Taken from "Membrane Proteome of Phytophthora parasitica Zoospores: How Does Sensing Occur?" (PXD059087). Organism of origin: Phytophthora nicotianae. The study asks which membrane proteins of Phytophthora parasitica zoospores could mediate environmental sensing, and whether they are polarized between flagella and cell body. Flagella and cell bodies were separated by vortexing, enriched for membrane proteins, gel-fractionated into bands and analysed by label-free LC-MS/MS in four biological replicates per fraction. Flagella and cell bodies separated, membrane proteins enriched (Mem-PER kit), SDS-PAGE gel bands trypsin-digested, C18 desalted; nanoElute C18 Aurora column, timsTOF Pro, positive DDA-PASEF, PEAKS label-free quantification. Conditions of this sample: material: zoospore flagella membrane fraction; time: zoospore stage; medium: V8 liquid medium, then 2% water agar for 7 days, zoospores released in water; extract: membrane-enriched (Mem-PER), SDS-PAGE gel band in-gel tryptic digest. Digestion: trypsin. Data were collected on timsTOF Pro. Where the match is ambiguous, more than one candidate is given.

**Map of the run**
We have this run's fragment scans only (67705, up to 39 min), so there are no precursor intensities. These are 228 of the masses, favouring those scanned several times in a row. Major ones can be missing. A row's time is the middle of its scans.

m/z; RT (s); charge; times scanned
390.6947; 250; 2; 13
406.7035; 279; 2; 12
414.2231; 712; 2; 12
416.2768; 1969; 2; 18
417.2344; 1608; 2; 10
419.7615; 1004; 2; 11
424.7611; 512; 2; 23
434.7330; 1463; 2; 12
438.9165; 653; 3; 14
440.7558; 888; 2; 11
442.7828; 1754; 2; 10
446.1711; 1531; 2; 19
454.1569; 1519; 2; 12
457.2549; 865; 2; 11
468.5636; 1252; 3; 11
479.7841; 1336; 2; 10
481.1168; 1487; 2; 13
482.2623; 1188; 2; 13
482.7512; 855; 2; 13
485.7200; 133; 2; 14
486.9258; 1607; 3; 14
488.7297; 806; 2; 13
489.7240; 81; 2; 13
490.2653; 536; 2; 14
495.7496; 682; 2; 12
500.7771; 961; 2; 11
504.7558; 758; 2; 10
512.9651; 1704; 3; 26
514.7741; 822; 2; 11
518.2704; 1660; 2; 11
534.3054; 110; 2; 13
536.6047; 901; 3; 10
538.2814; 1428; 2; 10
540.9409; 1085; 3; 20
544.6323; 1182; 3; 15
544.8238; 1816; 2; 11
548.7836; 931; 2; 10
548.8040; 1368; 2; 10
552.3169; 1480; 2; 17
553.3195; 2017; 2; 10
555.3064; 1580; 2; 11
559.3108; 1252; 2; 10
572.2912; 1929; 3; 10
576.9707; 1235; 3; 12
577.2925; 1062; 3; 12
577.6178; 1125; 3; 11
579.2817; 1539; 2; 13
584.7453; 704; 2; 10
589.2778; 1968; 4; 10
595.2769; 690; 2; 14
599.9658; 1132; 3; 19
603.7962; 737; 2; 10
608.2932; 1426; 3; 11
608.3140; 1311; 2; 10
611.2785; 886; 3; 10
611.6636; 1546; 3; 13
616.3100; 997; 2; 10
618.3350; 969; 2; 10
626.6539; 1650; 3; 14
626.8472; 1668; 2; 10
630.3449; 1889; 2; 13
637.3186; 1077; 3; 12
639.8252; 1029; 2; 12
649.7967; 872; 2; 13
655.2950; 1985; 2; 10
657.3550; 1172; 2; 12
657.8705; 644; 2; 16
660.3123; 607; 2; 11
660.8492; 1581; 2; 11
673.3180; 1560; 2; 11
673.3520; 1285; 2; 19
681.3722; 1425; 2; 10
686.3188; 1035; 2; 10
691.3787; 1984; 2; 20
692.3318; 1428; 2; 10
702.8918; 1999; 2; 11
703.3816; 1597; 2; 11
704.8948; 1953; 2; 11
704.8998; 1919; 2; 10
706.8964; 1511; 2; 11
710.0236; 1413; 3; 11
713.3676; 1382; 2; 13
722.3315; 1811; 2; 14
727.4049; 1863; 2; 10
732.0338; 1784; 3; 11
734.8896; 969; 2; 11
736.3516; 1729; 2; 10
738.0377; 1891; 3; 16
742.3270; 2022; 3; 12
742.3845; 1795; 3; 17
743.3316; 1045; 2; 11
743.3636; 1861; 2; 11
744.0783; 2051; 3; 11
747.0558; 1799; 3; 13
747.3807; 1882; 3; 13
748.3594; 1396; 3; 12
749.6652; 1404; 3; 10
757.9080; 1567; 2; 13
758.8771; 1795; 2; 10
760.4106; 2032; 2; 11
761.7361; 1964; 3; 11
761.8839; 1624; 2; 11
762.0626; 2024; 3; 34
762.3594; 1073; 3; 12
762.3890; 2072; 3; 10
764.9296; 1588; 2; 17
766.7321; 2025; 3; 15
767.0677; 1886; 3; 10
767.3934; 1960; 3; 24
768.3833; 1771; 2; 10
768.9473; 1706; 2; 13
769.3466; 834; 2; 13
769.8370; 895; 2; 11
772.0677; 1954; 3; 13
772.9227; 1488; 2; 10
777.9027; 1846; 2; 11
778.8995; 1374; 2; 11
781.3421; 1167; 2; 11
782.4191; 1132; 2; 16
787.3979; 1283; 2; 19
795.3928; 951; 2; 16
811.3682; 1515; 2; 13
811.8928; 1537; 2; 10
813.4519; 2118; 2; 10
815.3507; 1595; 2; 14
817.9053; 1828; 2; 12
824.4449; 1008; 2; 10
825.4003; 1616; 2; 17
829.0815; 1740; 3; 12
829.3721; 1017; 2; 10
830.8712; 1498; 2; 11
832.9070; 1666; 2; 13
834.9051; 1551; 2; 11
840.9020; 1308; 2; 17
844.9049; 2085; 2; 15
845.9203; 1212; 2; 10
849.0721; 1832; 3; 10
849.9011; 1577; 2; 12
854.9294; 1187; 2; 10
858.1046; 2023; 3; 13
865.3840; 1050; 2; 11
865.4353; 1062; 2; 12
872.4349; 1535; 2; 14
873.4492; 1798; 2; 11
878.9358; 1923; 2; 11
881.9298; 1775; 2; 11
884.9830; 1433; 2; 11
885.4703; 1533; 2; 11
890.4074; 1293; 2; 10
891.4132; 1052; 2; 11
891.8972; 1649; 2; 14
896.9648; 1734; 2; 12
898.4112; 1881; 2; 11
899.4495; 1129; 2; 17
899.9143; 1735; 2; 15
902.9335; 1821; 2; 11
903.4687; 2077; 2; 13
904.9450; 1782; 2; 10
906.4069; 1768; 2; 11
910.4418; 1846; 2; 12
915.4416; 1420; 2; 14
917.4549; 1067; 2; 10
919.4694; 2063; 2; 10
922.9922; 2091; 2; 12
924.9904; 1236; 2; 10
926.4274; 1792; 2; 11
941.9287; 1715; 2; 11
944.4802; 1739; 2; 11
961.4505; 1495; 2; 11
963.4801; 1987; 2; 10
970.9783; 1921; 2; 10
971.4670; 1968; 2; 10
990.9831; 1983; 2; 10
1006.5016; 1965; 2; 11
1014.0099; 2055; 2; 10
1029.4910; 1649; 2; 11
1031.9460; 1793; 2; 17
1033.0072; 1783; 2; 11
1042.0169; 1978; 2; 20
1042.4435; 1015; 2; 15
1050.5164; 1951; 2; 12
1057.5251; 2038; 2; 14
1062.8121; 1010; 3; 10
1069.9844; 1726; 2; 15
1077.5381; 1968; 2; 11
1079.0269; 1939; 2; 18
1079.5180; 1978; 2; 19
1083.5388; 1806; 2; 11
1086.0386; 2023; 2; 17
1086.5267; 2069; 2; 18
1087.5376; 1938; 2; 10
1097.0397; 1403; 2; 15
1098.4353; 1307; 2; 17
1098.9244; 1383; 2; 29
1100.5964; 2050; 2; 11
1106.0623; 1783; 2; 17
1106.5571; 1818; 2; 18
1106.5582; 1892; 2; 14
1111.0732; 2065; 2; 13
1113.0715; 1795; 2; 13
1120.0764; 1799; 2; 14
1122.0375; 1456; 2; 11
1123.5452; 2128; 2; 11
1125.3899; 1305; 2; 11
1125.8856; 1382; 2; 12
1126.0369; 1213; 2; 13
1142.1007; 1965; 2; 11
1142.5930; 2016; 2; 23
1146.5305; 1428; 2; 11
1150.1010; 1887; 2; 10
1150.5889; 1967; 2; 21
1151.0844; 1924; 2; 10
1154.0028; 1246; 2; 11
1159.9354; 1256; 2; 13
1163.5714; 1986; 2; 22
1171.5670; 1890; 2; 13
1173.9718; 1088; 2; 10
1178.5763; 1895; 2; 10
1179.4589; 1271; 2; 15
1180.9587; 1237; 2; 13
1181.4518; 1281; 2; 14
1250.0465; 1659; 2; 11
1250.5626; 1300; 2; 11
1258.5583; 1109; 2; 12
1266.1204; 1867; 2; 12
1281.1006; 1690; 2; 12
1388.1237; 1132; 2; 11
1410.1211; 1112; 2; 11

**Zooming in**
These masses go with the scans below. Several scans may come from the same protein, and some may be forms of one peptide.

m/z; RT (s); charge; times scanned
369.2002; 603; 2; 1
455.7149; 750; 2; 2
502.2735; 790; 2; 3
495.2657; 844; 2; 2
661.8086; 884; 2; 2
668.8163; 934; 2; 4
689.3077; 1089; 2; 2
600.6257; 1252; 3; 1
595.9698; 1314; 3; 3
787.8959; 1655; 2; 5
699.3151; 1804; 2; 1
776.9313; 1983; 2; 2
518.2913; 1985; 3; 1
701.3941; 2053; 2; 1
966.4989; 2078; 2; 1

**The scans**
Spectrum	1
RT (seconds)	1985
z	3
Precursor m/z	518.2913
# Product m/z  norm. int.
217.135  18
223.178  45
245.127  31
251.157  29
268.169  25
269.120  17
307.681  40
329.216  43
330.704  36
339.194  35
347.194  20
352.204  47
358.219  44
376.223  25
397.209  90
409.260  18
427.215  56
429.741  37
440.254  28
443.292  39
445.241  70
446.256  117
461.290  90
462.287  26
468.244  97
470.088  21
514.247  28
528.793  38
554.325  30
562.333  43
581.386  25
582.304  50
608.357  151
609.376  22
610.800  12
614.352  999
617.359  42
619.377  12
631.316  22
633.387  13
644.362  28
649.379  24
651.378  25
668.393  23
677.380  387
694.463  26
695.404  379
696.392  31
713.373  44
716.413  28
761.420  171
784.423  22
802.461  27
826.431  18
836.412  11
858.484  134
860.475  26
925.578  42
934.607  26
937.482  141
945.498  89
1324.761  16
Explained peaks: {"y3 +EAK": 347.194, "y4 +V": 446.256, "y6 +PA": 614.352, "y6^2+": 307.681, "y7 +F": 761.420, "y8 +P": 858.484, "y8^2+": 429.741, "y9 +S": 945.498, "b4": 461.290, "b5 +F": 608.357, "b6-H2O": 677.380, "b6-H2O^2+": 339.194, "internal PF-CO": 217.135, "internal PF": 245.127, "internal PAVE": 397.209, "internal PAVEA": 468.244}
Candidate: HLPLFSPFPAVEAK (almost certain)

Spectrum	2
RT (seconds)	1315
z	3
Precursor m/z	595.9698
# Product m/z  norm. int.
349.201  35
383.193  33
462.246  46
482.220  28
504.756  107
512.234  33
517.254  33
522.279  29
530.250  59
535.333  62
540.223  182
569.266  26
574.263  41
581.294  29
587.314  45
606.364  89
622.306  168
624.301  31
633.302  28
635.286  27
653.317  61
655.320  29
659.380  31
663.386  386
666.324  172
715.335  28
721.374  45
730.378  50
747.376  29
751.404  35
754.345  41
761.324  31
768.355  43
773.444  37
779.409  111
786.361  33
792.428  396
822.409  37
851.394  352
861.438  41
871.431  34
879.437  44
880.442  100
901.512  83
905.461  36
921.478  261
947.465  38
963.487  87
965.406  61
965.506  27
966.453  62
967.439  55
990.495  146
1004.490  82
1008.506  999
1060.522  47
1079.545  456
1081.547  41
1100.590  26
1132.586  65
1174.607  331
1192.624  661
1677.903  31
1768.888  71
Explained peaks: {"y5": 622.306, "y6 +V": 721.374, "y7 +T": 822.409, "y8 +G": 879.437, "b6": 666.324, "b7 +L": 779.409, "y8-H2O": 861.438, "y11-NH3": 1174.607, "y11-H2O^2+": 587.314, "b9-NH3": 947.465}
Candidate: HSEQLALQGTVC[+57.0215]LSSR (highly likely)

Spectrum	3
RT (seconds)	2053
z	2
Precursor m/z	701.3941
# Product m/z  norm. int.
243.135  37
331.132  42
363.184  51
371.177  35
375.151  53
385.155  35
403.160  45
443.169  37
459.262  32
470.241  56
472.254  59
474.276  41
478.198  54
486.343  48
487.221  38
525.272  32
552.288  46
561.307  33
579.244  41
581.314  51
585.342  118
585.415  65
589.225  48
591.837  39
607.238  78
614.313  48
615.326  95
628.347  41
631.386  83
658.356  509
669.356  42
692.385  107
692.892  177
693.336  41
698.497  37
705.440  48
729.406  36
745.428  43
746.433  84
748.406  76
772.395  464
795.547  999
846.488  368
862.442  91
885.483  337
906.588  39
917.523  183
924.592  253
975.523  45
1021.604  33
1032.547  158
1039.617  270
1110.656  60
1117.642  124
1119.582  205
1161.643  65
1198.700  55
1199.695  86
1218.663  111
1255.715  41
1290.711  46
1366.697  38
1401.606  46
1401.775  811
Explained peaks: {"y4": 486.343, "y5 +V": 585.415, "y6 +L": 698.497, "y7 +P": 795.547, "y8 +E": 924.592, "y9 +D": 1039.617, "y10 +A": 1110.656, "b5": 478.198, "b6 +E": 607.238, "y8-H2O": 906.588, "y9-H2O": 1021.604, "b6-H2O": 589.225, "a6": 579.244, "prec-H2O^2+": 692.385, "prec": 1401.775, "prec-H2O^2+ isotope": 692.892}
Candidate: FGSADEPLVVVLR (almost certain)

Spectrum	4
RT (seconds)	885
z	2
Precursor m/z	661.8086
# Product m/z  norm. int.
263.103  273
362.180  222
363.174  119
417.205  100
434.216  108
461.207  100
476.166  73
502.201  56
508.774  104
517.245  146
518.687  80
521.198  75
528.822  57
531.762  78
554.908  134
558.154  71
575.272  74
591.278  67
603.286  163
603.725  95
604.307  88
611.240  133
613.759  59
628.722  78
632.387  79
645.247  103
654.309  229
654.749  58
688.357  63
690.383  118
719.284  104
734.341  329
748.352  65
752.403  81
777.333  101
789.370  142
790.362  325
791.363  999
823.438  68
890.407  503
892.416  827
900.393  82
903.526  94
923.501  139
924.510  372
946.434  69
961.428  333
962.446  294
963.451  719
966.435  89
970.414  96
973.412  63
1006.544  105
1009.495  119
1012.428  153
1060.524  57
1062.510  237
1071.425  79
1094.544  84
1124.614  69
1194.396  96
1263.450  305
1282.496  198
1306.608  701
Explained peaks: {"y5": 603.286, "y7 +GE": 789.370, "y8 +T": 890.407, "y9 +A": 961.428, "y10 +V": 1060.524, "b2 +FD": 263.103, "b6": 591.278}
Candidate: FDVATGEC[+57.0215]QAPK (highly likely)

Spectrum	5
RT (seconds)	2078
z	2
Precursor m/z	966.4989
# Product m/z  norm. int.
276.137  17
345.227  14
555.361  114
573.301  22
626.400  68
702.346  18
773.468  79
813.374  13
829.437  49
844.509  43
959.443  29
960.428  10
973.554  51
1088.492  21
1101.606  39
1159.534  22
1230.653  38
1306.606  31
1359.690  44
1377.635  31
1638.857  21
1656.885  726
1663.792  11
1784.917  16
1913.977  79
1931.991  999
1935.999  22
Explained peaks: {"y3 +LGR": 345.227, "y5 +PI": 555.361, "y6 +A": 626.400, "y7 +F": 773.468, "y8 +A": 844.509, "y9 +E": 973.554, "y10 +Q": 1101.606, "y11 +E": 1230.653, "y12 +E": 1359.690, "y15 +PTV": 1656.885, "y16 +Q": 1784.917, "b2 +FQ": 276.137, "b5 +PTV": 573.301, "b6 +E": 702.346, "b8 +EQ": 959.443, "b9 +E": 1088.492, "b10 +A": 1159.534, "b11 +F": 1306.606, "b12 +A": 1377.635, "y15-H2O": 1638.857, "b7-H2O": 813.374, "prec": 1931.991}
Candidate: FQPTVEEQEAFAPILGR (almost certain)

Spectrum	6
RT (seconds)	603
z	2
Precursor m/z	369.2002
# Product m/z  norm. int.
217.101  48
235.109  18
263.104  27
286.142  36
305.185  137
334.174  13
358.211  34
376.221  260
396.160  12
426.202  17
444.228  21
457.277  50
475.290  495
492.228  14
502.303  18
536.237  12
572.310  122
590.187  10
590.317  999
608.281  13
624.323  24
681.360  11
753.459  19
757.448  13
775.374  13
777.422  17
Explained peaks: {"y3 +TGK": 305.185, "y4 +A": 376.221, "y5 +V": 475.290, "y6 +D": 590.317, "b2 +FD": 263.104, "y4-H2O": 358.211, "y5-H2O": 457.277, "y6-H2O": 572.310, "a2": 235.109, "a3": 334.174, "internal DVA": 286.142}
Candidate: FDVATGK (highly likely)

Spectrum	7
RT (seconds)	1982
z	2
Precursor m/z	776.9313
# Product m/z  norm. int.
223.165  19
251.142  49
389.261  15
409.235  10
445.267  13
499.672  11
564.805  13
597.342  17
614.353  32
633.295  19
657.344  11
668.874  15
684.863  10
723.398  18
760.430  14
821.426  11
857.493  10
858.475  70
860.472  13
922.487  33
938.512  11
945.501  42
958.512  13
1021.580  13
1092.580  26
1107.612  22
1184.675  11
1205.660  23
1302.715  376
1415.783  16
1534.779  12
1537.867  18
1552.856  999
Same neutral mass as scan 1, in a different charge state and at about the same time. Recurring here: scan 1's y6, y8 and y9.
Explained peaks: {"y6": 614.353, "y8 +PF": 858.475, "y9 +S": 945.501, "y10 +F": 1092.580, "y11 +L": 1205.660, "y12 +P": 1302.715, "y13 +L": 1415.783, "b10": 1107.612, "prec": 1552.856}
Candidate: HLPLFSPFPAVEAK (almost certain)

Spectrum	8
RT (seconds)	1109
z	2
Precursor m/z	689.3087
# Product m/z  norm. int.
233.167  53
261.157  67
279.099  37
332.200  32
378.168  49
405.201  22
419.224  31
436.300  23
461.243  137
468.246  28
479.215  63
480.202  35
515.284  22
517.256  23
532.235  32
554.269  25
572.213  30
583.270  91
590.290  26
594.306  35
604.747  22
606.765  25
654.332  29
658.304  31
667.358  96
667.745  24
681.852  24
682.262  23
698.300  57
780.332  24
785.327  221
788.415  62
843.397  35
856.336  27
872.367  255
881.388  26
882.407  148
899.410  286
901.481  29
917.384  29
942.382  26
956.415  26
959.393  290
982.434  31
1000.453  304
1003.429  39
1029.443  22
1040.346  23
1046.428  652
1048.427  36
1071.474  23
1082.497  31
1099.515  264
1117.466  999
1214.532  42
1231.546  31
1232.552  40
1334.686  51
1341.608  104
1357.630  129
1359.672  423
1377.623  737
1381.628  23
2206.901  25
Explained peaks: {"y4": 583.270, "y5 +D": 698.300, "y6 +S": 785.327, "y7 +S": 872.367, "y8 +S": 959.393, "y8^2+": 480.202, "y9 +S": 1046.428, "y10 +A": 1117.466, "b2 +FL": 261.157, "b3 +A": 332.200, "b4 +S": 419.224, "y8-NH3": 942.382, "y11-H2O^2+": 606.765, "a2": 233.167, "prec": 1377.623}
Candidate: FLASSSSDC[+57.0215]TFR (almost certain)

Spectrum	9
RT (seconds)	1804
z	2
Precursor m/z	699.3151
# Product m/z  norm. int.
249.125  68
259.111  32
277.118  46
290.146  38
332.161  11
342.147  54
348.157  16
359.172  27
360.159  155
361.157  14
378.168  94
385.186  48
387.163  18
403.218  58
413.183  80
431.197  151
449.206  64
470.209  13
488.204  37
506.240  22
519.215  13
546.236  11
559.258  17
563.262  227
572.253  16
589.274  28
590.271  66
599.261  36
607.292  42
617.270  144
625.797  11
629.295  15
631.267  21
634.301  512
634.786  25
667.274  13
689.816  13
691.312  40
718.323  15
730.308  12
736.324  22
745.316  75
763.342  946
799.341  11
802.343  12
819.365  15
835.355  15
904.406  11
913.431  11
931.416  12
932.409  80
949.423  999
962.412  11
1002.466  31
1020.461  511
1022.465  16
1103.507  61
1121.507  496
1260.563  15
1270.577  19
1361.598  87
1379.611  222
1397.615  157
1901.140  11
Explained peaks: {"y2 +DR": 290.146, "y4 +C[+57.0215]L": 563.262, "y5 +A": 634.301, "y6 +E": 763.342, "y7 +W": 949.423, "y8 +A": 1020.461, "y9 +T": 1121.507, "y10^2+ +F": 634.786, "b2 +EF": 277.118, "b3 +T": 378.168, "b4 +A": 449.206, "b7 +WEA": 835.355, "y4-NH3": 546.236, "y7-H2O": 931.416, "y7-NH3": 932.409, "y9-H2O": 1103.507, "b2-H2O": 259.111, "b3-H2O": 360.159, "b4-H2O": 431.197, "b5-H2O": 617.270, "a2": 249.125, "prec": 1397.615, "internal TAW": 359.172, "internal FTAW": 506.240}
Candidate: EFTAWEAC[+57.0215]LDR (almost certain)

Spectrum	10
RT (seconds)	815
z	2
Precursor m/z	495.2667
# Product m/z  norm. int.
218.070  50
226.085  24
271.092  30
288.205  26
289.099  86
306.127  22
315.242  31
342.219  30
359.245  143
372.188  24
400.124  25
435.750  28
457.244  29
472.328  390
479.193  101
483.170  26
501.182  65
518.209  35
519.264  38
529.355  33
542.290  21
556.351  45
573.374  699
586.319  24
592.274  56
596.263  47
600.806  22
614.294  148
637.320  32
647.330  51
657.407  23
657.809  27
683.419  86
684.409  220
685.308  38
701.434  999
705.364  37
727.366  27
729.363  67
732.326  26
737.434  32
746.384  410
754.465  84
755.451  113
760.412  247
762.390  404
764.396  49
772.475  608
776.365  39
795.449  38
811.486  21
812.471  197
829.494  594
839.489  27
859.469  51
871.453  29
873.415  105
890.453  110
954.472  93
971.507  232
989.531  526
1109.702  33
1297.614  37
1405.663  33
Explained peaks: {"y2 +LR": 288.205, "y3 +A": 359.245, "y4 +L": 472.328, "y5 +T": 573.374, "y6 +Q": 701.434, "y7 +A": 772.475, "y8 +G": 829.494, "b3 +C[+57.0215]GA": 289.099, "b5 +QT": 518.209, "y3-NH3": 342.219, "y5-NH3": 556.351, "y6-H2O": 683.419, "y6-NH3": 684.409, "y7-H2O": 754.465, "y7-NH3": 755.451, "y8-H2O": 811.486, "y8-NH3": 812.471, "b3-H2O": 271.092, "b5-NH3": 501.182, "b7-NH3": 685.308, "prec": 989.531}
Candidate: C[+57.0215]GAQTLALR (almost certain)

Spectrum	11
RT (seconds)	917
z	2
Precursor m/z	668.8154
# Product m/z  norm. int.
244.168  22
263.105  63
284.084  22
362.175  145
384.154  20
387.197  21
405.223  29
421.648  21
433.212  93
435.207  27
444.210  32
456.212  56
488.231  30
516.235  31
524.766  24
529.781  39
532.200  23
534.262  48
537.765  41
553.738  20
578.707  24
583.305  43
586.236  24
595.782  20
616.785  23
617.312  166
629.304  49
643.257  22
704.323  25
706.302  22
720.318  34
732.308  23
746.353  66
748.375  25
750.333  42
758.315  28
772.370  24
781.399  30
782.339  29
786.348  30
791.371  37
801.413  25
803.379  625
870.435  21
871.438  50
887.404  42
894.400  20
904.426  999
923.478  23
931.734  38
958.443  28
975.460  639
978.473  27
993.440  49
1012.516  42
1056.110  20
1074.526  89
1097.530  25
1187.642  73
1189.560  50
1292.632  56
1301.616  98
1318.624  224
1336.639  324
Compared with scan 4, this peptide measures about 14.01 Da heavier. Shared peaks include that scan's b2. Moved by the same mass: scan 4's y5 to 617.312, y7 to 803.379, y8 to 904.426, y9 to 975.460, y10 to 1074.526.
Explained peaks: {"y2 +PK": 244.168, "y5 +C[+71.0371]QA": 617.312, "y6 +E": 746.353, "y7 +G": 803.379, "y8 +T": 904.426, "y9 +A": 975.460, "y9^2+": 488.231, "y10 +V": 1074.526, "y10^2+": 537.765, "y11 +D": 1189.560, "b2 +FD": 263.105, "b3 +V": 362.175, "b4 +A": 433.212, "b5 +T": 534.262, "b7 +GE": 720.318, "y7-NH3": 786.348, "y8-NH3": 887.404, "y8-NH3^2+": 444.210, "y9-NH3": 958.443}
Candidate: FDVATGEC[+71.0371]QAPK (more likely than not)

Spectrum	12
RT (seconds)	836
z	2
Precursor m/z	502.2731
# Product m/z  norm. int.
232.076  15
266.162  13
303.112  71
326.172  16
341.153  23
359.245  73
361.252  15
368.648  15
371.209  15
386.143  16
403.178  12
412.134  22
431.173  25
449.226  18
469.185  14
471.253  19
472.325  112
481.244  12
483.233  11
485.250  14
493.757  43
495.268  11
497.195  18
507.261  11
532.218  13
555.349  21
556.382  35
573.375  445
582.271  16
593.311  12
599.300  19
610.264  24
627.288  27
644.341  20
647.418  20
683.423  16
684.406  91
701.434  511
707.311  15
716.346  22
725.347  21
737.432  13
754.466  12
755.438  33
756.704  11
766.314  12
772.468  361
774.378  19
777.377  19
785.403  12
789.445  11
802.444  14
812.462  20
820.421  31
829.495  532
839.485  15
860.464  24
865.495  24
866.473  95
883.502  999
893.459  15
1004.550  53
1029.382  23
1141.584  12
Against scan 10, this peptide measures about 14.01 Da heavier. Shared peaks include scan 10's y3, y4, y5, y6, y7 and y8. Moved by the same mass: scan 10's b3 to 303.112, b5 to 532.218.
Explained peaks: {"y3 +ALR": 359.245, "y4 +L": 472.325, "y5 +T": 573.375, "y6 +Q": 701.434, "y7 +A": 772.468, "y8 +G": 829.495, "b2 +C[+71.0371]G": 232.076, "b3 +A": 303.112, "b4 +Q": 431.173, "b5 +T": 532.218, "b7 +LA": 716.346, "y6-H2O": 683.423, "y6-NH3": 684.406, "y7-H2O": 754.466, "y7-NH3": 755.438, "y8-NH3": 812.462, "b6-H2O": 627.288, "a4": 403.178, "prec-NH3^2+": 493.757}
Candidate: C[+71.0371]GAQTLALR (highly likely)

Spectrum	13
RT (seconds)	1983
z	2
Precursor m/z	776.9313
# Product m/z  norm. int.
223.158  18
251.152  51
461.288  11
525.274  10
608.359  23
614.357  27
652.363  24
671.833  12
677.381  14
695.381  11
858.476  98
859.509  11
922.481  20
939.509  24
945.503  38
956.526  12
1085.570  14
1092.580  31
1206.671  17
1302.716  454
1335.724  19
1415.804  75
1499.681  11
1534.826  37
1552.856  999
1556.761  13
Same precursor as scan 7 and at about the same time. The peaks in common include that scan's y6, y8, y9, y10, y12 and y13.
Explained peaks: {"y6": 614.357, "y8 +PF": 858.476, "y9 +S": 945.503, "y10 +F": 1092.580, "y12 +PL": 1302.716, "y13 +L": 1415.804, "b2 +HL": 251.152, "b4 +PL": 461.288, "b5 +F": 608.359, "b6 +S": 695.381, "b8 +PF": 939.509, "b11 +PAV": 1206.671, "b12 +E": 1335.724, "b6-H2O": 677.381, "a2": 223.158, "prec": 1552.856}
Candidate: HLPLFSPFPAVEAK (almost certain)

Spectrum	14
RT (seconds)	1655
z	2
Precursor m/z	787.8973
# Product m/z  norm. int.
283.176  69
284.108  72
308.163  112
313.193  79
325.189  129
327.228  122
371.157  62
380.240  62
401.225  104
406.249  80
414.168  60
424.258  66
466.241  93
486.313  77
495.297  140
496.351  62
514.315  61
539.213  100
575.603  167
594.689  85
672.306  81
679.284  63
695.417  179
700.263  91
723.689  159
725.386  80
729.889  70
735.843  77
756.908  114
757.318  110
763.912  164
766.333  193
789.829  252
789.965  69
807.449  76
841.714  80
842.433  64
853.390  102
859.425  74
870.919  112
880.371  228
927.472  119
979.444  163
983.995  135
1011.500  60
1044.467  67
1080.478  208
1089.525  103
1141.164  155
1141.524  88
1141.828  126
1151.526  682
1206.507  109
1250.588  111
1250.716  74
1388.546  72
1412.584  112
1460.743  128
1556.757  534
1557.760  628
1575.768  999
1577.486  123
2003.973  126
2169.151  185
Explained peaks: {"y7": 880.371, "y8 +V": 979.444, "y9 +T": 1080.478, "y10 +A": 1151.526, "y11 +V": 1250.588, "y13 +PI": 1460.743, "b3 +NPI": 325.189, "b4 +V": 424.258, "b5 +A": 495.297, "b7 +TV": 695.417, "b11": 1141.524, "b3-NH3": 308.163, "b4-H2O": 406.249}
Candidate: NPIVATVSDDETWK (almost certain)

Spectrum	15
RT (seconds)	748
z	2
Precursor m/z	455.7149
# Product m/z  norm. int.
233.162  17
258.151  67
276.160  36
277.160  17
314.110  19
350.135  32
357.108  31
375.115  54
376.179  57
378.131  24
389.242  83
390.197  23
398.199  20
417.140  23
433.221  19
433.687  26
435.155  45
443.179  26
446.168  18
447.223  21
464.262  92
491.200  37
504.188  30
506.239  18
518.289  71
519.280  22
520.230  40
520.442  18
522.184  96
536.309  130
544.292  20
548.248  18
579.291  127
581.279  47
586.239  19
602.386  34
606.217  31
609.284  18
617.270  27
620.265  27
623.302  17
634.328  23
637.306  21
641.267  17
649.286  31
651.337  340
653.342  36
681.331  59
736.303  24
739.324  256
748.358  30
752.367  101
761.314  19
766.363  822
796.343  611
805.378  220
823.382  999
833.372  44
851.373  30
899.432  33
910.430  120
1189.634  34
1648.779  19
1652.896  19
Explained peaks: {"y3 +IEK": 389.242, "y4 +F": 536.309, "y5 +D": 651.337, "y6 +D": 766.363, "y7 +G": 823.382, "b4": 375.115, "b5 +F": 522.184, "y4-NH3": 519.280, "y6-H2O": 748.358, "y7-H2O": 805.378, "b4-H2O": 357.108, "internal DDF": 378.131, "internal GDDF": 435.155}
Candidate: SGDDFIEK (almost certain)
Apparently also in the isolation window: IGC[+57.0215]DAAFR, charge 2, m/z 455.22; its peaks: b4 446.168, y4 464.262, y5 579.291, y6 739.324, y7 796.343

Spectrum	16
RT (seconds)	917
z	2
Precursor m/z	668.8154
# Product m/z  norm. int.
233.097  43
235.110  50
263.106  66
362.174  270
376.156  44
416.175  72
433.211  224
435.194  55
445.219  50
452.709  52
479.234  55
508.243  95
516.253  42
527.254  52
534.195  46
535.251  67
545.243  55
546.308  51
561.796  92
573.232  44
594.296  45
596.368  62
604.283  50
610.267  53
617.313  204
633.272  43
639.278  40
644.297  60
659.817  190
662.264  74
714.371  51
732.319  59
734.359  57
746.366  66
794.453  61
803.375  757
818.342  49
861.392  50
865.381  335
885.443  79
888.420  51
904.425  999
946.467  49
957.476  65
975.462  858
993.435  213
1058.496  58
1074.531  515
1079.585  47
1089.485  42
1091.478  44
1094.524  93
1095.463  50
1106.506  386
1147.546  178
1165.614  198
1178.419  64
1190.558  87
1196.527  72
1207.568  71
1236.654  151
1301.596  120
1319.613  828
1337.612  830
Explained peaks: {"y5": 617.313, "y7 +GE": 803.375, "y8 +T": 904.425, "y9 +A": 975.462, "y10 +V": 1074.531, "b2 +FD": 263.106, "b3 +V": 362.174, "b4 +A": 433.211, "y9-H2O^2+": 479.234, "b5-H2O": 516.253, "a2": 235.110, "prec-H2O^2+": 659.817}
Candidate: FDVATGEC[+71.0371]QAPK (less likely)

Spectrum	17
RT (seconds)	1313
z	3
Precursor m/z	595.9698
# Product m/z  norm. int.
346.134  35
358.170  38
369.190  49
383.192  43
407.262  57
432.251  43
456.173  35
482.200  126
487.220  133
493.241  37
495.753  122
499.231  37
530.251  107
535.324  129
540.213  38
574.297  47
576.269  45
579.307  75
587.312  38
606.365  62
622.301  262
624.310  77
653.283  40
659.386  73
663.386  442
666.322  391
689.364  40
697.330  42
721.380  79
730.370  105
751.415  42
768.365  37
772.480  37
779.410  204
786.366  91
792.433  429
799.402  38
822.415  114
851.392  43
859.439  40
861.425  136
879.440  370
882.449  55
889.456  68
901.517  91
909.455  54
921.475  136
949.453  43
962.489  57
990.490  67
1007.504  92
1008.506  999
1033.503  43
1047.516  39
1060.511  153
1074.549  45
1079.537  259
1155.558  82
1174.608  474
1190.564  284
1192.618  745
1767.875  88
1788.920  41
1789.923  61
The same precursor as scan 2 and at about the same time. Recurring here: scan 2's b6, b7, y5, y6, y7 and y8.
Explained peaks: {"y5": 622.301, "y6 +V": 721.380, "y7 +T": 822.415, "y8 +G": 879.440, "y9 +Q": 1007.504, "b4": 482.200, "b6 +LA": 666.322, "b7 +L": 779.410, "y8-H2O": 861.425, "y9-NH3": 990.490, "y11-NH3": 1174.608, "y11-H2O^2+": 587.312, "b8-H2O": 889.456, "b10-H2O": 1047.516, "b11-NH3^2+": 574.297, "a7": 751.415}
Candidate: HSEQLALQGTVC[+57.0215]LSSR (highly likely)

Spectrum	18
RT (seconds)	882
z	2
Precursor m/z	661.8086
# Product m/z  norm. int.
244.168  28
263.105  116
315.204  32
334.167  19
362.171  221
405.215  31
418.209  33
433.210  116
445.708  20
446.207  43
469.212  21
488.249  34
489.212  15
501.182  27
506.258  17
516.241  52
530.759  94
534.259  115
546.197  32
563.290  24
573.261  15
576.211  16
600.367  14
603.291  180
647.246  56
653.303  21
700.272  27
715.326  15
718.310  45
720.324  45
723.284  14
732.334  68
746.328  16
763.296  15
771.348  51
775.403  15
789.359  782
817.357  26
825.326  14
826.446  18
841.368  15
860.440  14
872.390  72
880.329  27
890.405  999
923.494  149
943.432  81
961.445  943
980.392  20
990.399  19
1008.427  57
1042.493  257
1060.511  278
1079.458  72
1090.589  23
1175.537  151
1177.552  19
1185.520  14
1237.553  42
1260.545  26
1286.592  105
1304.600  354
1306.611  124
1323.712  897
Same precursor as scan 4 and at about the same time. Shared peaks include scan 4's b2, y5, y7, y8, y9 and y10.
Explained peaks: {"y2 +PK": 244.168, "y3 +A": 315.204, "y5 +C[+57.0215]Q": 603.291, "y6 +E": 732.334, "y7 +G": 789.359, "y8 +T": 890.405, "y8^2+": 445.708, "y9 +A": 961.445, "y10 +V": 1060.511, "y10^2+": 530.759, "y11 +D": 1175.537, "b2 +FD": 263.105, "b3 +V": 362.171, "b4 +A": 433.210, "b5 +T": 534.259, "b7 +GE": 720.324, "b9 +C[+57.0215]Q": 1008.427, "b10 +A": 1079.458, "y7-H2O": 771.348, "y8-H2O": 872.390, "y9-H2O": 943.432, "y10-H2O": 1042.493, "b5-H2O": 516.241, "b6-H2O": 573.261, "b9-H2O": 990.399, "a4": 405.215, "prec-NH3^2+": 653.303}
Candidate: FDVATGEC[+57.0215]QAPK (almost certain)

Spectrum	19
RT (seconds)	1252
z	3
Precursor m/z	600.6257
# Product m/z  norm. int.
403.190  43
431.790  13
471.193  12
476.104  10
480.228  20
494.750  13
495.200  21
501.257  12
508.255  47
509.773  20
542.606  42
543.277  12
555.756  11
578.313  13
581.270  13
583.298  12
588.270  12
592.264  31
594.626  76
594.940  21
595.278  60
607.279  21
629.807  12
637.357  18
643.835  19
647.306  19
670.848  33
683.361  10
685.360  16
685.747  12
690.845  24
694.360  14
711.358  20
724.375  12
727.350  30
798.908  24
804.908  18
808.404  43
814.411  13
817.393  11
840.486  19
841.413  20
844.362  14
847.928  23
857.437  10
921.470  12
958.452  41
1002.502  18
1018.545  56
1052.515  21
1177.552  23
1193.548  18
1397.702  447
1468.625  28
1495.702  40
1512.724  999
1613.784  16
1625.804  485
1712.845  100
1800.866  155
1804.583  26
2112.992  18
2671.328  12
Explained peaks: {"y4": 508.255, "y6 +SV": 694.360, "y7 +N": 808.404, "y8 +L": 921.470, "y9 +P": 1018.545, "y9^2+": 509.773, "y10^2+ +H": 578.313, "y12^2+ +GQ": 670.848, "y13 +G": 1397.702, "y14 +D": 1512.724, "y15 +L": 1625.804, "y15^3+": 542.606, "y16 +S": 1712.845, "b4": 403.190, "b12": 1193.548, "y9-NH3^2+": 501.257, "y13-NH3^2+": 690.845, "y14-NH3": 1495.702, "y15-NH3^2+": 804.908, "y16-H2O^2+": 847.928, "b12-H2O^2+": 588.270, "prec-H2O^3+": 594.626, "prec-NH3^3+": 594.940}
Candidate: SSLDGGQHPLNSVAFDR (almost certain)

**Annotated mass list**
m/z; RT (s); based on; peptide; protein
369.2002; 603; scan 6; FDVATGK; Abnormal spindle microcephaly-associated protein (A0A0W8B4P6)
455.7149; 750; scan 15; SGDDFIEK; Abnormal spindle microcephaly-associated protein (A0A0W8B4P6)
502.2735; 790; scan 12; C[+71.0371]GAQTLALR; Abnormal spindle microcephaly-associated protein (A0A0W8B4P6)
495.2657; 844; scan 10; C[+57.0215]GAQTLALR; Abnormal spindle microcephaly-associated protein (A0A0W8B4P6)
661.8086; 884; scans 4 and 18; FDVATGEC[+57.0215]QAPK; a variant or close relative of Abnormal spindle microcephaly-associated protein (A0A0W8B4P6)
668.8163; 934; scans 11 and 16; FDVATGEC[+71.0371]QAPK (uncertain); a variant or close relative of Abnormal spindle microcephaly-associated protein (A0A0W8B4P6), if the peptide is right
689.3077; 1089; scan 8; FLASSSSDC[+57.0215]TFR; Uncharacterized protein (W2H5J5)
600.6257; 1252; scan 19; SSLDGGQHPLNSVAFDR; Uncharacterized protein (W2H5J5)
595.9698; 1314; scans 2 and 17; HSEQLALQGTVC[+57.0215]LSSR; Abnormal spindle microcephaly-associated protein (A0A0W8B4P6)
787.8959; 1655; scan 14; NPIVATVSDDETWK; Uncharacterized protein (W2H5J5)
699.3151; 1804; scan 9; EFTAWEAC[+57.0215]LDR; Abnormal spindle microcephaly-associated protein (A0A0W8B4P6)
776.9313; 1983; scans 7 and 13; HLPLFSPFPAVEAK; Abnormal spindle microcephaly-associated protein (A0A0W8B4P6)
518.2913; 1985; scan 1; HLPLFSPFPAVEAK; Abnormal spindle microcephaly-associated protein (A0A0W8B4P6)
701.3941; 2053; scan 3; FGSADEPLVVVLR; Abnormal spindle microcephaly-associated protein (A0A0W8B4P6)
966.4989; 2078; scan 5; FQPTVEEQEAFAPILGR; Abnormal spindle microcephaly-associated protein (A0A0W8B4P6)

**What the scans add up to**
- Scans 1, 2, 3, 4, 5, 6, 7, 9, 10, 12, 13, 15, 17 and 18: 9 peptides of Abnormal spindle microcephaly-associated protein (AM587_10016180, A0A0W8B4P6) or of its close relatives. Scans 11 and 16 may belong here too.
- Scans 8, 14 and 19: 3 peptides of Uncharacterized protein (L915_06243, W2H5J5). These scans cover residues 355-368, 547-563 and 609-620 of its 624 residues.